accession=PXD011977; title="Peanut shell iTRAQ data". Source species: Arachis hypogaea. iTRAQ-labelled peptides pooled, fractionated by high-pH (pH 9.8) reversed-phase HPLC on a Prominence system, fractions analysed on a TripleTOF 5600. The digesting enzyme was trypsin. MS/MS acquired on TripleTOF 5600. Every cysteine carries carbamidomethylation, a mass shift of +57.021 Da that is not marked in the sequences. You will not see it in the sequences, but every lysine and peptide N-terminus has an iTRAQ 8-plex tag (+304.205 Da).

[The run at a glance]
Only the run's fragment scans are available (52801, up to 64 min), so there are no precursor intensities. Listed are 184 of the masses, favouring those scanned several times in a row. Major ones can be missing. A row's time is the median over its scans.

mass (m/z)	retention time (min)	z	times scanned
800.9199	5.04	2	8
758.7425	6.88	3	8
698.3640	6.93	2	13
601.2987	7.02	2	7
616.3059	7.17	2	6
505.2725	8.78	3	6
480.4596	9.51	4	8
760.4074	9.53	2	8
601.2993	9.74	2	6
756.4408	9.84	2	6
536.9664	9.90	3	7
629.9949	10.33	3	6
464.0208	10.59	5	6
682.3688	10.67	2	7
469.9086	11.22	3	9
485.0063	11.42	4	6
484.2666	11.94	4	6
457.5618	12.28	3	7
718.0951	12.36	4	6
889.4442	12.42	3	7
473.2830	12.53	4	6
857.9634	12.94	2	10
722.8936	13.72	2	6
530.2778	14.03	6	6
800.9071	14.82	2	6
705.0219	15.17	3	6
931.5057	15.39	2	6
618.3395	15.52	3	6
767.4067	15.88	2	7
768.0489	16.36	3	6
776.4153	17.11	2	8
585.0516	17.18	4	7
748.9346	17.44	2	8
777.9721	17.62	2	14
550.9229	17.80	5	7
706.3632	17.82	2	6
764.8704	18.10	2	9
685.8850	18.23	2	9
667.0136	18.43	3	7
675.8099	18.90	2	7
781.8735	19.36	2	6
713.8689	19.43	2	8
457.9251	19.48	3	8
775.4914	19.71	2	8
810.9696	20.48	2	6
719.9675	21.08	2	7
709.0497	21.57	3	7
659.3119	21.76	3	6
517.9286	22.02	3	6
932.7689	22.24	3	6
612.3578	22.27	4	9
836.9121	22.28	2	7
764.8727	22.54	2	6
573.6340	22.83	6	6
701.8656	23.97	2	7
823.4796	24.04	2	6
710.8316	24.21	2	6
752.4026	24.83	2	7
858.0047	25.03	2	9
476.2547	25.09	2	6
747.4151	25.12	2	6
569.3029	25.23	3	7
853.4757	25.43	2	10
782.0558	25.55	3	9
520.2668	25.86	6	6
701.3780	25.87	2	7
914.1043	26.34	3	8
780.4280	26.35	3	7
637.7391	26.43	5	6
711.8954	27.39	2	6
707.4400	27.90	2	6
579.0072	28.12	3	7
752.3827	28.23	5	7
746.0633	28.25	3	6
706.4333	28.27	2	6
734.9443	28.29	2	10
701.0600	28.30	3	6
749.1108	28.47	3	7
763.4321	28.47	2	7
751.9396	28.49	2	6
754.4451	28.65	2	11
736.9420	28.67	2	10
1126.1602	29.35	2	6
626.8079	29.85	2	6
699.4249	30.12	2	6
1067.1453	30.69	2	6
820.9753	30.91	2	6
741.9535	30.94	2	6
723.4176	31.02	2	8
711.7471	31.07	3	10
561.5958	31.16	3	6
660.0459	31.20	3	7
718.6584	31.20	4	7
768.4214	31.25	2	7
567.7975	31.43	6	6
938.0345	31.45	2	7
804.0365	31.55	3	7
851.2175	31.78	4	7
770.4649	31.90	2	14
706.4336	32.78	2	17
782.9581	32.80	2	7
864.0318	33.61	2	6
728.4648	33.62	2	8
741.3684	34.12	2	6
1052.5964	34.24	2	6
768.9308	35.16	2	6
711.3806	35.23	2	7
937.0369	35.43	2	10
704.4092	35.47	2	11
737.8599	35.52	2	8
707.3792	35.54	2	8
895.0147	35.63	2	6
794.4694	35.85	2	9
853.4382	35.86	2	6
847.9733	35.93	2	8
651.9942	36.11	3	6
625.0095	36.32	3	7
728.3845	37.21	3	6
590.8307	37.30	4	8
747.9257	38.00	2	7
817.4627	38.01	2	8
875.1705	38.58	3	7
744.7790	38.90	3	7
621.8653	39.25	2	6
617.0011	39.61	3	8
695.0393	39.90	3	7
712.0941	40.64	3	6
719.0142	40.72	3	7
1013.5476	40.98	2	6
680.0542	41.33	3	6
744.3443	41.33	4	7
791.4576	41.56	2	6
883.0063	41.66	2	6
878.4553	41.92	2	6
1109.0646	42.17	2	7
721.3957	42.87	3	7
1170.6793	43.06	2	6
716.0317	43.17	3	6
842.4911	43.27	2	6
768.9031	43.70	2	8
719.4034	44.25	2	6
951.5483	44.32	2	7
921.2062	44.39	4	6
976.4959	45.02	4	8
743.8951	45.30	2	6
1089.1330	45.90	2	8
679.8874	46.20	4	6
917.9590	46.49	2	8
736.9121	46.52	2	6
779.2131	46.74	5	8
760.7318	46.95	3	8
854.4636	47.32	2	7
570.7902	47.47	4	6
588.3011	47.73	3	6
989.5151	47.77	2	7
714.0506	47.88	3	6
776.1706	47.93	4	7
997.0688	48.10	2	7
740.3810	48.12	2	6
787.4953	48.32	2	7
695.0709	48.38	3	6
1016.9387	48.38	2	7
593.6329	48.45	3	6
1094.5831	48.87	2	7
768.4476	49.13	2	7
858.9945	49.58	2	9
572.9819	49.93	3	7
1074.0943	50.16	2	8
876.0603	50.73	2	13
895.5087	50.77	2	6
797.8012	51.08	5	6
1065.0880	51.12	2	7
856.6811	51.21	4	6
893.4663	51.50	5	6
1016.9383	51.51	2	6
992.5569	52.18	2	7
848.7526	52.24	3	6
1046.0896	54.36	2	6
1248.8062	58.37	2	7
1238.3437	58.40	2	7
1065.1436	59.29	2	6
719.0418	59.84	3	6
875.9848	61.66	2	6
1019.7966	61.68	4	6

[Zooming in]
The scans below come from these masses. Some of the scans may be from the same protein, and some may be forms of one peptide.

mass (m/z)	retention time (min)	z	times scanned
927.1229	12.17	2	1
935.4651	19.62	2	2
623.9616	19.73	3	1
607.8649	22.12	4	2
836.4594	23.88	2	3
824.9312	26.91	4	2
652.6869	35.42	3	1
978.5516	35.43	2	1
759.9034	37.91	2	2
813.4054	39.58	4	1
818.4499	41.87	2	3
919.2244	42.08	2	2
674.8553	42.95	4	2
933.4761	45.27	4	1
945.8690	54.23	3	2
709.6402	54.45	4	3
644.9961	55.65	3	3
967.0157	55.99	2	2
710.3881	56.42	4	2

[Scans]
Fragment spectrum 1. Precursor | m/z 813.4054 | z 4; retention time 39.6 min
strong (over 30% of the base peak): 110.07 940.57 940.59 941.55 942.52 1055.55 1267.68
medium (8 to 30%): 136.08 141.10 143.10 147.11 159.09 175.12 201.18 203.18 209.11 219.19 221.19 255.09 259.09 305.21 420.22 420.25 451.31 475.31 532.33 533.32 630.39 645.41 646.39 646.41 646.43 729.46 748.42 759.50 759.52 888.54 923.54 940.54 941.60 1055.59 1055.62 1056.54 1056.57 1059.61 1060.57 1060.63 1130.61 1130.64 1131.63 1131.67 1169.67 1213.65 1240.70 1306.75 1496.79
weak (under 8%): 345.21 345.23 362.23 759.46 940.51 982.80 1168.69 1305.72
Annotated peaks: 451.31 y1+ +K; 1496.79 y10+; 136.08 immonium Y; 159.09 immonium W
Candidates, best first:
1. YAREDDDLETLERDVSEESGWK [low, 60%]
Source protein: Transmembrane 9 superfamily member (Ahy_A03g010695, A0A445DN75), if the peptide is right

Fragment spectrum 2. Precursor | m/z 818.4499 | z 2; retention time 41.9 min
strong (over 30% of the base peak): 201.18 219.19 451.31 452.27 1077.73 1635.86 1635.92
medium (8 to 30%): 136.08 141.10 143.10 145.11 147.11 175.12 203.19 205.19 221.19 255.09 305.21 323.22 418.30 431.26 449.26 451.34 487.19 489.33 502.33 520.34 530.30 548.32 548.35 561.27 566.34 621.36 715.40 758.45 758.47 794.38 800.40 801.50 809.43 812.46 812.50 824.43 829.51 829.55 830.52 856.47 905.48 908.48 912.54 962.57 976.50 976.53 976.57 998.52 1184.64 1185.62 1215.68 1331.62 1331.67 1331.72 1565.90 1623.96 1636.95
Annotated peaks: 451.31 y1+ +K; 566.34 y2+ +D; 1184.64 y7+; 452.27 b1+ +F; 824.43 b4+ +WAD; 548.32 y2-H2O+; 809.43 precursor-H2O++; 305.21 whole tag
Candidates, best first:
1. FWADFVDK [high, 90%]
Source protein: Glutathione S-transferase (Ahy_A07g036946, A0A445CHF7)

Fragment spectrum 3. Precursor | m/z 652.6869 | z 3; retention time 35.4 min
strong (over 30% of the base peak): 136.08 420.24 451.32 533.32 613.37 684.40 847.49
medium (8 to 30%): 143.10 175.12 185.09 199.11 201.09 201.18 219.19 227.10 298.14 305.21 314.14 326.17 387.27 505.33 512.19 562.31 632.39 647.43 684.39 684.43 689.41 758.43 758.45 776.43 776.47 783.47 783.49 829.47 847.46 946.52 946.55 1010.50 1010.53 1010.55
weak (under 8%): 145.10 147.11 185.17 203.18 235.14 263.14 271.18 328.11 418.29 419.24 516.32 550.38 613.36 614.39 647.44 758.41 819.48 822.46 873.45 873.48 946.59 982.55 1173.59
Annotated peaks: 175.12 y1+ +R; 387.27 y3+ +VL; 516.32 y4+ +E; 613.37 y5+ +P; 684.40 y6+ +A; 783.47 y7+ +V; 946.55 y8+ +Y; 420.24 b1+ +D; 533.32 b2+ +L; 632.39 b3+ +V; 689.41 b4+ +G; 776.43 b5+ +S; 847.49 b6+ +A; 1010.55 b7+ +Y; 1173.59 b8+ +Y; 271.18 y2-NH3+; 614.39 b3-H2O+; 758.43 b5-H2O+; 829.47 b6-H2O+; 505.33 a2+; 982.55 a7+; 199.11 internal PE-CO; 227.10 internal PE; 235.14 internal YV-CO; 263.14 internal YV; 298.14 internal APE; 326.17 internal PEV; 136.08 immonium Y; 305.21 whole tag
Candidates, best first:
1. DLVGSAYYVAPEVLR [high, 90%]
2. DIVGSAYYVAPEVLR [very low, 10%]
Source protein: non-specific serine/threonine protein kinase (Ahy_A05g024677, A0A445D743)

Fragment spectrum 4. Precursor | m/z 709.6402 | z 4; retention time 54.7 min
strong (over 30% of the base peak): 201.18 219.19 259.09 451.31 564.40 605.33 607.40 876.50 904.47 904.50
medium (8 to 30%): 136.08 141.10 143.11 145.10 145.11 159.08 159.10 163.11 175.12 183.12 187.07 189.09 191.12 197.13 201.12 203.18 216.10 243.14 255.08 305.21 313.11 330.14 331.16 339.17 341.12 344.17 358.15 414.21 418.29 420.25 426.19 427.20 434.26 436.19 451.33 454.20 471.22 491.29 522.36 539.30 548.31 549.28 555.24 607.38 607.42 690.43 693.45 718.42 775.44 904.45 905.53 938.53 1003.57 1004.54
Annotated peaks: 451.31 y1+ +K; 564.40 y2+ +I; 693.45 y3+ +E; 491.29 b1+ +W; 548.31 b2+ +G; 605.33 b3+ +G; 718.42 b4+ +L; 775.44 b5+ +G; 904.47 b6+ +E; 1003.57 b7+ +V; 305.21 whole tag
Candidates, best first:
1. WGGLGEVLGGNELIDSQLEIK [low, 50%]
2. WGGLGEVLGGNELIDSQIEIK [low, 50%]
Source protein: Transmembrane 9 superfamily member (Ahy_A03g010695, A0A445DN75)

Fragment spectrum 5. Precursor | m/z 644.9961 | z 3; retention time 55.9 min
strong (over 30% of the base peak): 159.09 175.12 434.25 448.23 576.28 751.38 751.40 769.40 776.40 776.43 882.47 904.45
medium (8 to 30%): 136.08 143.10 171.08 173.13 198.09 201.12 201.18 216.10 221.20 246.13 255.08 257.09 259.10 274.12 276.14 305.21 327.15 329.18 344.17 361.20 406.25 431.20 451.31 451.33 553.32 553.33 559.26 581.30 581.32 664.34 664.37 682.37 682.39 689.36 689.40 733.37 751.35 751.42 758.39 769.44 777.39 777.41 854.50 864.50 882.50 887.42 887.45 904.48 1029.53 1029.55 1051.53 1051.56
Annotated peaks: 175.12 y1+ +R; 361.20 y2+ +W; 448.23 y3+ +S; 576.28 y4+ +Q; 776.40 y6+ +SL; 904.48 y7+ +Q; 1051.53 y8+ +F; 434.25 b1+ +E; 581.32 b2+ +F; 682.37 b3+ +T; 769.40 b4+ +S; 882.50 b5+ +L; 1029.55 b6+ +F; 344.17 y2-NH3+; 431.20 y3-NH3+; 216.10 y3-NH3++; 559.26 y4-NH3+; 758.39 y6-H2O+; 887.45 y7-NH3+; 664.37 b3-H2O+; 751.40 b4-H2O+; 553.33 a2+; 854.50 a5+; 274.12 internal SW; 329.18 internal QSL; 159.09 immonium W
Candidates, best first:
1. EFTSLFQSLQSWR [very high, 99%]
Source protein: EF-hand domain-containing protein (Ahy_B02g060096, A0A445AHZ6)

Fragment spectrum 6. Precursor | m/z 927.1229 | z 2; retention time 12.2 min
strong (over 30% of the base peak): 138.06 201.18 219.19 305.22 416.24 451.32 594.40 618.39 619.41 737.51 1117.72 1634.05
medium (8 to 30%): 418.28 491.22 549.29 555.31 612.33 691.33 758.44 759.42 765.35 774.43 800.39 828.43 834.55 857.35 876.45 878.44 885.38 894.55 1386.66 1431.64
Annotated peaks: no assignments
Candidates, best first: unknown

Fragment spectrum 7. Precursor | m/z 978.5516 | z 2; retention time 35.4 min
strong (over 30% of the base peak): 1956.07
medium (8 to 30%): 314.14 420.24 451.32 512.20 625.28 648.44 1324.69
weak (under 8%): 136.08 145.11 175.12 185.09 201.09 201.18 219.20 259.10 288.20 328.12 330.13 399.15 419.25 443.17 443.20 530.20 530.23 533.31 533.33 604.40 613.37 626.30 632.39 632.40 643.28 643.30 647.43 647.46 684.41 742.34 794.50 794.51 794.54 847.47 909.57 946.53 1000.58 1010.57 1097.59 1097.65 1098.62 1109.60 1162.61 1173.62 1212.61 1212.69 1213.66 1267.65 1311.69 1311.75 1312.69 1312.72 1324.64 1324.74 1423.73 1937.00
The same neutral mass as scan 3, at another charge and at about the same time. Recurring here: that scan's b1+, b2+, b3+, b8+, y1+, y5+, y6+ and y8+.
Annotated peaks: 175.12 y1+ +R; 288.20 y2+ +L; 613.37 y5+ +PEV; 684.41 y6+ +A; 946.53 y8+ +YV; 1109.60 y9+ +Y; 1267.65 y11+ +SA; 1324.69 y12+ +G; 1423.73 y13+ +V; 420.24 b1+ +D; 533.33 b2+ +L; 632.39 b3+ +V; 847.47 b6+ +GSA; 1173.62 b8+ +YY; 1162.61 y10-H2O+; 604.40 a3+; 1956.07 precursor+; 136.08 immonium Y
Candidates, best first:
1. DLVGSAYYVAPEVLR [high, 90%]
2. DIVGSAYYVAPEVLR [very low, 10%]
Source protein: non-specific serine/threonine protein kinase (Ahy_A05g024677, A0A445D743)

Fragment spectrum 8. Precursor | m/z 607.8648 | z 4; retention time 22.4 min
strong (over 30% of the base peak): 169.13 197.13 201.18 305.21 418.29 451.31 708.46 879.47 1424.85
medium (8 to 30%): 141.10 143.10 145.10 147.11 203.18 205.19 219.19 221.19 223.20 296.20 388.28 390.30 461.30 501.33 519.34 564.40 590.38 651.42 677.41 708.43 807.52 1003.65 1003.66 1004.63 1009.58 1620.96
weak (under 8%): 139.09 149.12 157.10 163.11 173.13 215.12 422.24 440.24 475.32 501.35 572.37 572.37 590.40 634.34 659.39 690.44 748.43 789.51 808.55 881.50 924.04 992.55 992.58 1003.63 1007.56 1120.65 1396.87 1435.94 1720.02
Annotated peaks: no assignments
Candidates, best first: unknown

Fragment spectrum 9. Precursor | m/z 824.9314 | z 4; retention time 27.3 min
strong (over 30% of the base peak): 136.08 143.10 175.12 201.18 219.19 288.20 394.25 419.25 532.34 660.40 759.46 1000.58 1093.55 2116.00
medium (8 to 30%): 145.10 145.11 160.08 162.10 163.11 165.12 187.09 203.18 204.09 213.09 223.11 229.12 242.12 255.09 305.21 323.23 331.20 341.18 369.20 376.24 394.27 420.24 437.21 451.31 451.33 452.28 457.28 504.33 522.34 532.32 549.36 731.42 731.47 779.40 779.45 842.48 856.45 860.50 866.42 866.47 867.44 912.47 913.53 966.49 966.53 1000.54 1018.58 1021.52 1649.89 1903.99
Annotated peaks: no assignments
Candidates, best first: no reliable match

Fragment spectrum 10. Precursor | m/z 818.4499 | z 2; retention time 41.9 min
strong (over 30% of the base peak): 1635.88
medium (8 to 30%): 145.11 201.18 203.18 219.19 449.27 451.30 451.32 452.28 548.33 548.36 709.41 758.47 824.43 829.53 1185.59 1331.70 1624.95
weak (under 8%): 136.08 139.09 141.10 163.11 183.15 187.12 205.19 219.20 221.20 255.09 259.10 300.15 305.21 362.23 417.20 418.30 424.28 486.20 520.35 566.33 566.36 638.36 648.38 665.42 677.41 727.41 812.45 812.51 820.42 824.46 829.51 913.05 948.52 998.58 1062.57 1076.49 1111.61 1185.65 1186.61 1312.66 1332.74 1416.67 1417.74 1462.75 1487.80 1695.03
The same precursor as scan 2 and at about the same time. Shared peaks include scan 2's b1+, b4+ and y1+.
Annotated peaks: 451.32 y1+ +K; 665.42 y3+ +VD; 452.28 b1+ +F; 638.36 b2+ +W; 709.41 b3+ +A; 824.43 b4+ +D; 1185.59 b7+ +FVD; 548.33 y2-H2O+; 648.38 y3-NH3+; 305.21 whole tag
Candidates, best first:
1. FWADFVDK [high, 95%]
Source protein: Glutathione S-transferase (Ahy_A07g036946, A0A445CHF7)

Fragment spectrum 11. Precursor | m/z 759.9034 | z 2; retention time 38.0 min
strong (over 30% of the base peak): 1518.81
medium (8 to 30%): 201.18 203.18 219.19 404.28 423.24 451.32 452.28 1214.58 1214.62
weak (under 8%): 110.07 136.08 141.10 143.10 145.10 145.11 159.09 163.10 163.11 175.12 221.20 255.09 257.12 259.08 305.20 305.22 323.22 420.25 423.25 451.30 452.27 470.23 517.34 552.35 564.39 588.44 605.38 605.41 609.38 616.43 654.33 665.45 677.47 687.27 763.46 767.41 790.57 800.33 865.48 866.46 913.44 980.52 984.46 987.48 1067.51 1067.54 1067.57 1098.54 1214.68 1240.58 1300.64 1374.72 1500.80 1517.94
Annotated peaks: 175.12 y1+ +R; 423.24 y3+ +TF; 865.48 y7+; 980.52 y8+ +D; 1067.54 y9+ +S; 452.28 b1+ +F; 654.33 b3+ +SD; 767.41 b4+ +I; 1518.81 precursor+
Candidates, best first:
1. FSDITLDTFR [high, 90%]
Source protein: Protein SCAI (Ahy_B09g095479, A0A444XEL2)

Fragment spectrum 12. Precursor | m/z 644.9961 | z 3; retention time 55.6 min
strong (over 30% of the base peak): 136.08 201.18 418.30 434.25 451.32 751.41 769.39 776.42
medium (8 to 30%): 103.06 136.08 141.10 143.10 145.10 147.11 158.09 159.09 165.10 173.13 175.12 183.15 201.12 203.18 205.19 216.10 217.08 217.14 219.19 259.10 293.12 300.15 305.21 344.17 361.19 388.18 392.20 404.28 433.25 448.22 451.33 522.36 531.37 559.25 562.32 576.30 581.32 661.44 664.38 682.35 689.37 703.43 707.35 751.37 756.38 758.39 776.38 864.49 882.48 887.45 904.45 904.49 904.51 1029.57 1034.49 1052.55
Same precursor as scan 5 and at about the same time. Recurring here: scan 5's b1+, b2+, b6+, y1+, y2+ and y3+.
Annotated peaks: 175.12 y1+ +R; 361.19 y2+ +W; 448.22 y3+ +S; 576.30 y4+ +Q; 689.37 y5+ +L; 776.42 y6+ +S; 904.45 y7+ +Q; 434.25 b1+ +E; 581.32 b2+ +F; 882.48 b5+ +TSL; 1029.57 b6+ +F; 158.09 y1-NH3+; 344.17 y2-NH3+; 758.39 y6-H2O+; 887.45 y7-NH3+; 1034.49 y8-NH3+; 864.49 b5-H2O+; 159.09 immonium W; 305.21 whole tag
Candidates, best first:
1. EFTSLFQSLQSWR [very high, 99%]
Source protein: EF-hand domain-containing protein (Ahy_B02g060096, A0A445AHZ6)

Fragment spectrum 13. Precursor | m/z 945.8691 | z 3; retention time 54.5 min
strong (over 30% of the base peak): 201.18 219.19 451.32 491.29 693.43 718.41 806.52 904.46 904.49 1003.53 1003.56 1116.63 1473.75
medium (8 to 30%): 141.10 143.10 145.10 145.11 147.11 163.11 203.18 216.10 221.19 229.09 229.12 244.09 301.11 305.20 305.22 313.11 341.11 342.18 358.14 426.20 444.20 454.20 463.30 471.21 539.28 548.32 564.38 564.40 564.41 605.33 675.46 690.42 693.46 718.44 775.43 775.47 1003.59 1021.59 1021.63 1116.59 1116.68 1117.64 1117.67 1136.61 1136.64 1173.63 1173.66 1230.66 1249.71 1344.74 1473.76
Annotated peaks: 451.32 y1+ +K; 564.40 y2+ +I; 693.46 y3+ +E; 806.52 y4+ +L; 1021.63 y6+ +SQ; 1136.64 y7+ +D; 1249.71 y8+ +I; 491.29 b1+ +W; 548.32 b2+ +G; 605.33 b3+ +G; 718.41 b4+ +L; 775.43 b5+ +G; 904.49 b6+ +E; 1003.56 b7+ +V; 1116.63 b8+ +L; 1173.66 b9+ +G; 1230.66 b10+ +G; 1344.74 b11+ +N; 1473.76 b12+ +E; 1003.59 y6-H2O+; 463.30 a1+; 690.42 a4+; 216.10 internal SQ; 229.09 internal GGN; 229.12 internal EV; 301.11 internal GNE; 358.14 internal GGNE; 444.20 internal IDSQ
Candidates, best first:
1. WGGLGEVLGGNELIDSQLEIK [low, 50%]
2. WGGLGEVLGGNELIDSQIEIK [low, 50%]
Source protein: Transmembrane 9 superfamily member (Ahy_A03g010695, A0A445DN75)

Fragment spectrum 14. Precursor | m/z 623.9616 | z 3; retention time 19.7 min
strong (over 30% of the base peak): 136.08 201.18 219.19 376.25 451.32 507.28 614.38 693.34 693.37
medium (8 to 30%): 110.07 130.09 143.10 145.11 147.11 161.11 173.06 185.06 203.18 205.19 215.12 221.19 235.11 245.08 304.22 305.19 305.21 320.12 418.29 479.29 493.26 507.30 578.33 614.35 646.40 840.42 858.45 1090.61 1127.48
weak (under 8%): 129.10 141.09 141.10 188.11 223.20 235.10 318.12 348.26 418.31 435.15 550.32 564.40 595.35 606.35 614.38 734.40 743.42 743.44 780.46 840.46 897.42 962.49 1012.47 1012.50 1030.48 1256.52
Annotated peaks: 451.32 y1+ +K; 614.38 y2+ +Y; 743.42 y3+ +E; 858.45 y4+ +D; 1030.48 y6+ +GD; 376.25 b1+ +A; 507.28 b2+ +M; 578.33 b3+ +A; 693.34 b4+ +D; 840.42 b5+ +F; 897.42 b6+ +G; 1012.47 b7+ +D; 1127.48 b8+ +D; 1256.52 b9+ +E; 1012.50 y6-H2O+; 348.26 a1+; 479.29 a2+; 550.32 a3+; 320.12 internal DFG; 435.15 internal DFGD; 136.08 immonium Y; 305.21 whole tag
Candidates, best first:
1. AMADFGDDEYK [very high, 99%]
Source protein: glucose-6-phosphate 1-epimerase (Ahy_B04g070652, A0A444ZI52)

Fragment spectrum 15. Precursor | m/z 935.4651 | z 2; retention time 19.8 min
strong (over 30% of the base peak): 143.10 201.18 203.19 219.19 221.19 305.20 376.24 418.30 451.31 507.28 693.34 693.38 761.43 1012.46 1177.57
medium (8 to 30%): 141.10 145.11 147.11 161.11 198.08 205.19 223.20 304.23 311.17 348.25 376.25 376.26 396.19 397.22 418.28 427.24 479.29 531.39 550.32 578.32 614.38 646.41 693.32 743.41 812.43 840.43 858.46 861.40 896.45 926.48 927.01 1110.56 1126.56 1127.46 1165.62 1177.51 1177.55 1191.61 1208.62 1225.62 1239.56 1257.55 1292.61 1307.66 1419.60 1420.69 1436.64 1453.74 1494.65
Same neutral mass as scan 14, at another charge and at about the same time. The peaks in common include that scan's b2+, b3+, b4+, b5+, b7+, y1+, y2+ and y4+.
Annotated peaks: 451.31 y1+ +K; 614.38 y2+ +Y; 858.46 y4+ +DE; 1177.57 y7+ +FGD; 1292.61 y8+ +D; 1494.65 y10+ +MA; 376.25 b1+ +A; 507.28 b2+ +M; 578.32 b3+ +A; 693.34 b4+ +D; 840.43 b5+ +F; 1012.46 b7+ +GD; 1419.60 b10+ +DEY; 348.25 a1+; 479.29 a2+; 550.32 a3+
Candidates, best first:
1. AMADFGDDEYK [very high, 99%]
Source protein: glucose-6-phosphate 1-epimerase (Ahy_B04g070652, A0A444ZI52)

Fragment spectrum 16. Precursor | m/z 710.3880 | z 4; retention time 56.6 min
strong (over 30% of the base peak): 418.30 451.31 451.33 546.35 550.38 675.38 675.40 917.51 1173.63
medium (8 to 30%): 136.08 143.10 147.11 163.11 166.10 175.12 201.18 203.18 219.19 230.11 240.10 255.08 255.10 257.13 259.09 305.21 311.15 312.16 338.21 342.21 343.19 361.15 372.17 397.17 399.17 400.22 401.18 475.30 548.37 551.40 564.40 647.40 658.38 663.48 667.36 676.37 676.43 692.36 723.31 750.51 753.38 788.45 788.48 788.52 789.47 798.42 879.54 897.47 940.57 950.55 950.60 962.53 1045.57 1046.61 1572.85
Annotated peaks: 451.31 y1+ +K; 550.38 y2+ +V; 663.48 y3+ +L; 750.51 y4+ +S; 879.54 y5+ +E; 950.60 y6+ +A; 418.30 b1+ +I; 546.35 b2+ +Q; 675.40 b3+ +E; 788.48 b4+ +L; 917.51 b5+ +E; 1045.57 b6+ +Q; 1173.63 b7+ +Q; 1572.85 b11+; 658.38 b3-NH3+; 647.40 a3+; 305.21 whole tag
Candidates, best first:
1. IQELEQQITNASTQAESLVK [very high, 99%]
Source protein: PX domain-containing protein (Ahy_A07g032525, A0A445C702)

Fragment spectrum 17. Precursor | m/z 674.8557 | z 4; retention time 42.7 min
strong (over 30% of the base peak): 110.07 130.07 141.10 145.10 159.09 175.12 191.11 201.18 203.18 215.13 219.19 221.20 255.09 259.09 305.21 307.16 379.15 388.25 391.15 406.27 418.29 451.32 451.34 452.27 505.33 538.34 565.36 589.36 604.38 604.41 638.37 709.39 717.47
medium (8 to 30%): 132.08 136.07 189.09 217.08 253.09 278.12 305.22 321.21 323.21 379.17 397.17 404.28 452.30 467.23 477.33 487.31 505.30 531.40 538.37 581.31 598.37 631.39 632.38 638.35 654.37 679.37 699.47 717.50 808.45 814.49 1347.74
Annotated peaks: 451.32 y1+ +K; 565.36 y2+ +N; 452.27 b1+ +F; 638.37 b2+ +W; 709.39 b3+ +A; 808.45 b4+ +V; 159.09 immonium W; 305.21 whole tag
Candidates, best first:
1. FWAVDEDPPPFPTNTLNK [high, 90%]
Source protein: glucose-6-phosphate 1-epimerase (Ahy_B04g070652, A0A444ZI52)

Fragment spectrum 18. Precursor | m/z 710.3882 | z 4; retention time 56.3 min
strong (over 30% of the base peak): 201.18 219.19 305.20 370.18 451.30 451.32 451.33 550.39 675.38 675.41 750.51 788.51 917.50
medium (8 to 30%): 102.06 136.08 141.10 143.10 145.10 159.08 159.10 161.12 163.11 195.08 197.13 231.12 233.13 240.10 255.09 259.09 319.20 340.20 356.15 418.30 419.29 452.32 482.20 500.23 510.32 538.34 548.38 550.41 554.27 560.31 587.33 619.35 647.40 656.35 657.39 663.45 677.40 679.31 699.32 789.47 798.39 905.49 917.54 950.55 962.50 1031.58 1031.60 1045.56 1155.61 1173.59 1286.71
The same precursor as scan 16 and at about the same time. The peaks in common include that scan's b1+, b3+, y1+, y2+ and y4+.
Annotated peaks: 451.32 y1+ +K; 550.39 y2+ +V; 750.51 y4+ +SL; 418.30 b1+ +I; 675.41 b3+ +QE; 917.54 b5+ +LE; 1286.71 b8+ +QQI; 657.39 b3-H2O+; 1155.61 b7-H2O+; 647.40 a3+; 102.06 immonium E
Candidates, best first:
1. IQELEQQITNASTQAESLVK [high, 90%]
Source protein: PX domain-containing protein (Ahy_A07g032525, A0A445C702)

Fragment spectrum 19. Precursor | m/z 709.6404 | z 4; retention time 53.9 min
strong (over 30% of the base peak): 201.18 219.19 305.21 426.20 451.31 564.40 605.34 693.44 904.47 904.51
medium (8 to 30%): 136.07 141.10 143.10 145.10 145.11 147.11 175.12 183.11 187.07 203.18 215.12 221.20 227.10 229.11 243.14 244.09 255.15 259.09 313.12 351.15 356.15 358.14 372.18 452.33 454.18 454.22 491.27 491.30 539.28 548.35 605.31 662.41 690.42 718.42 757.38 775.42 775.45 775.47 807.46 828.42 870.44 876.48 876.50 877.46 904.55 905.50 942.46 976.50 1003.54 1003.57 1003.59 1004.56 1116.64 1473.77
Annotated peaks: 451.31 y1+ +K; 564.40 y2+ +I; 693.44 y3+ +E; 491.30 b1+ +W; 605.34 b3+ +GG; 718.42 b4+ +L; 775.45 b5+ +G; 904.47 b6+ +E; 1003.54 b7+ +V; 1116.64 b8+ +L; 1473.77 b12+; 358.14 internal GGNE; 305.21 whole tag
Candidates, best first:
1. WGGLGEVLGGNELIDSQLEIK [low, 50%]
2. WGGLGEVLGGNELIDSQIEIK [low, 50%]
Source protein: Transmembrane 9 superfamily member (Ahy_A03g010695, A0A445DN75)

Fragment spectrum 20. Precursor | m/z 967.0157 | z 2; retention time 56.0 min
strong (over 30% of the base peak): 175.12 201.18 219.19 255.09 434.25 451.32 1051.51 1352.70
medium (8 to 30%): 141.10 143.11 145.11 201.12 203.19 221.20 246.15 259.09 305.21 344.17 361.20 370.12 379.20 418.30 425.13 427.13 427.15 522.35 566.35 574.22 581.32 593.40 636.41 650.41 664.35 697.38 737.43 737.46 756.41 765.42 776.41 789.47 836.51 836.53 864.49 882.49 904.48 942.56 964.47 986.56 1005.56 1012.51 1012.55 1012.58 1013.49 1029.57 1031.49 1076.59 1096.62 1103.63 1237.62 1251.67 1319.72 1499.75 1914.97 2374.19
Same neutral mass as scan 5, at another charge and at about the same time. Recurring here: that scan's b1+, b2+, b5+, b6+, y1+, y2+, y6+ and y7+.
Annotated peaks: 175.12 y1+ +R; 361.20 y2+ +W; 776.41 y6+; 904.48 y7+ +Q; 1251.67 y10+ +SLF; 1352.70 y11+ +T; 1499.75 y12+ +F; 434.25 b1+ +E; 581.32 b2+ +F; 882.49 b5+ +TSL; 1029.57 b6+ +F; 344.17 y2-NH3+; 664.35 b3-H2O+; 864.49 b5-H2O+
Candidates, best first:
1. EFTSLFQSLQSWR [very high, 99%]
Source protein: EF-hand domain-containing protein (Ahy_B02g060096, A0A445AHZ6)

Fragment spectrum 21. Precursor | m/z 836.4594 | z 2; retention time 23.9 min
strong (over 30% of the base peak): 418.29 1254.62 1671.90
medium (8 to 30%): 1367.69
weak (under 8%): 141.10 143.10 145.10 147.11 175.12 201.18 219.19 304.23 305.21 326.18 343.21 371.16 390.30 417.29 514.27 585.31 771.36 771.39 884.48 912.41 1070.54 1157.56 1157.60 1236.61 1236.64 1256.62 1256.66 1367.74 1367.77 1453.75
Annotated peaks: 175.12 y1+ +R; 343.21 y3+ +PA; 514.27 y5+ +GN; 585.31 y6+ +A; 771.39 y7+ +W; 884.48 y8+ +L; 1070.54 y10+ +GE; 1157.56 y11+ +S; 1254.62 y12+ +P; 418.29 b1+ +I; 326.18 y3-NH3+; 1236.61 y12-H2O+; 390.30 a1+; 1671.90 precursor+; 371.16 internal PSGE; 305.21 whole tag
Candidates, best first:
1. IPSGELWAGNPAR [very high, 99%]
Source protein: Uncharacterized protein (Ahy_B03g064011, A0A444ZYG1)

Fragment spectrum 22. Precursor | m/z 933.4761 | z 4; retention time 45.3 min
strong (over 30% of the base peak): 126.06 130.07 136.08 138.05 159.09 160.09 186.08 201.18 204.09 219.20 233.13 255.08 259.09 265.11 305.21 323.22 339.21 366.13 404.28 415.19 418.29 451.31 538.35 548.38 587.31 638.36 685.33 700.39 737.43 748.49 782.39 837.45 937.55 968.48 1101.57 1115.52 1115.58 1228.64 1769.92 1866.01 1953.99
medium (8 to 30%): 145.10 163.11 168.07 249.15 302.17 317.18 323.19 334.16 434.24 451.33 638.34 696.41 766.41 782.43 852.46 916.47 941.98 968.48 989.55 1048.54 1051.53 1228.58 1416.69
Annotated peaks: no assignments
Candidates, best first: unidentified

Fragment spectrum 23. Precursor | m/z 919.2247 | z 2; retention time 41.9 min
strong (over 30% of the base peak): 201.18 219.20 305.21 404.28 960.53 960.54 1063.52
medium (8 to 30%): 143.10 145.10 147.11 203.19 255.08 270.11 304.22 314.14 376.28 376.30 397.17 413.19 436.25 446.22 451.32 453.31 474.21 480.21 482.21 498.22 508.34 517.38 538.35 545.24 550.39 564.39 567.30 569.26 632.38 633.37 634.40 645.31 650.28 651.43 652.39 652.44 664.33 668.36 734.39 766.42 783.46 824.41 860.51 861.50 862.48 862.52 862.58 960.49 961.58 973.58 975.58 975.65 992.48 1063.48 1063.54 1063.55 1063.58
Annotated peaks: no assignments
Candidates, best first: unassigned

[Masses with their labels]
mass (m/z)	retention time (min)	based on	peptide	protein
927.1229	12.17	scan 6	no label	-
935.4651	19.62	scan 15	AMADFGDDEYK	glucose-6-phosphate 1-epimerase (A0A444ZI52)
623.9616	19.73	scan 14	AMADFGDDEYK	glucose-6-phosphate 1-epimerase (A0A444ZI52)
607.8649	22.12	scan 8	no label	-
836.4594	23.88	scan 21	IPSGELWAGNPAR	Uncharacterized protein (A0A444ZYG1)
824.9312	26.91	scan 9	no label	-
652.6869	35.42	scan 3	DLVGSAYYVAPEVLR	non-specific serine/threonine protein kinase (A0A445D743)
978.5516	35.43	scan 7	DLVGSAYYVAPEVLR	non-specific serine/threonine protein kinase (A0A445D743)
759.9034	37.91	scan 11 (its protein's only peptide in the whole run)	FSDITLDTFR	Protein SCAI (A0A444XEL2) (rests on one peptide)
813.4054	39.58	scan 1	YAREDDDLETLERDVSEESGWK (uncertain)	Transmembrane 9 superfamily member (A0A445DN75), if the peptide is right
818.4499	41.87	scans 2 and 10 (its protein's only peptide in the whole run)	FWADFVDK	Glutathione S-transferase (A0A445CHF7) (rests on one peptide)
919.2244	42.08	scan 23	no label	-
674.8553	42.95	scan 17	FWAVDEDPPPFPTNTLNK	glucose-6-phosphate 1-epimerase (A0A444ZI52)
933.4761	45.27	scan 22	no label	-
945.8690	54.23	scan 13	WGGLGEVLGGNELIDSQLEIK (I or L uncertain)	Transmembrane 9 superfamily member (A0A445DN75)
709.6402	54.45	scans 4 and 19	WGGLGEVLGGNELIDSQLEIK (I or L uncertain)	Transmembrane 9 superfamily member (A0A445DN75)
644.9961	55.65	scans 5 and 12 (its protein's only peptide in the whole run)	EFTSLFQSLQSWR	EF-hand domain-containing protein (A0A445AHZ6) (rests on one peptide)
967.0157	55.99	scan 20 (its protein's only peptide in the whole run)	EFTSLFQSLQSWR	EF-hand domain-containing protein (A0A445AHZ6) (rests on one peptide)
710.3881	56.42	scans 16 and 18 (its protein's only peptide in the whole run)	IQELEQQITNASTQAESLVK	PX domain-containing protein (A0A445C702) (rests on one peptide)

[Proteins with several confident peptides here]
- Scans 14, 15 and 17: 2 peptides of glucose-6-phosphate 1-epimerase (Ahy_B04g070652, A0A444ZI52). These scans cover residues 129-146 and 292-302 of its 351 residues.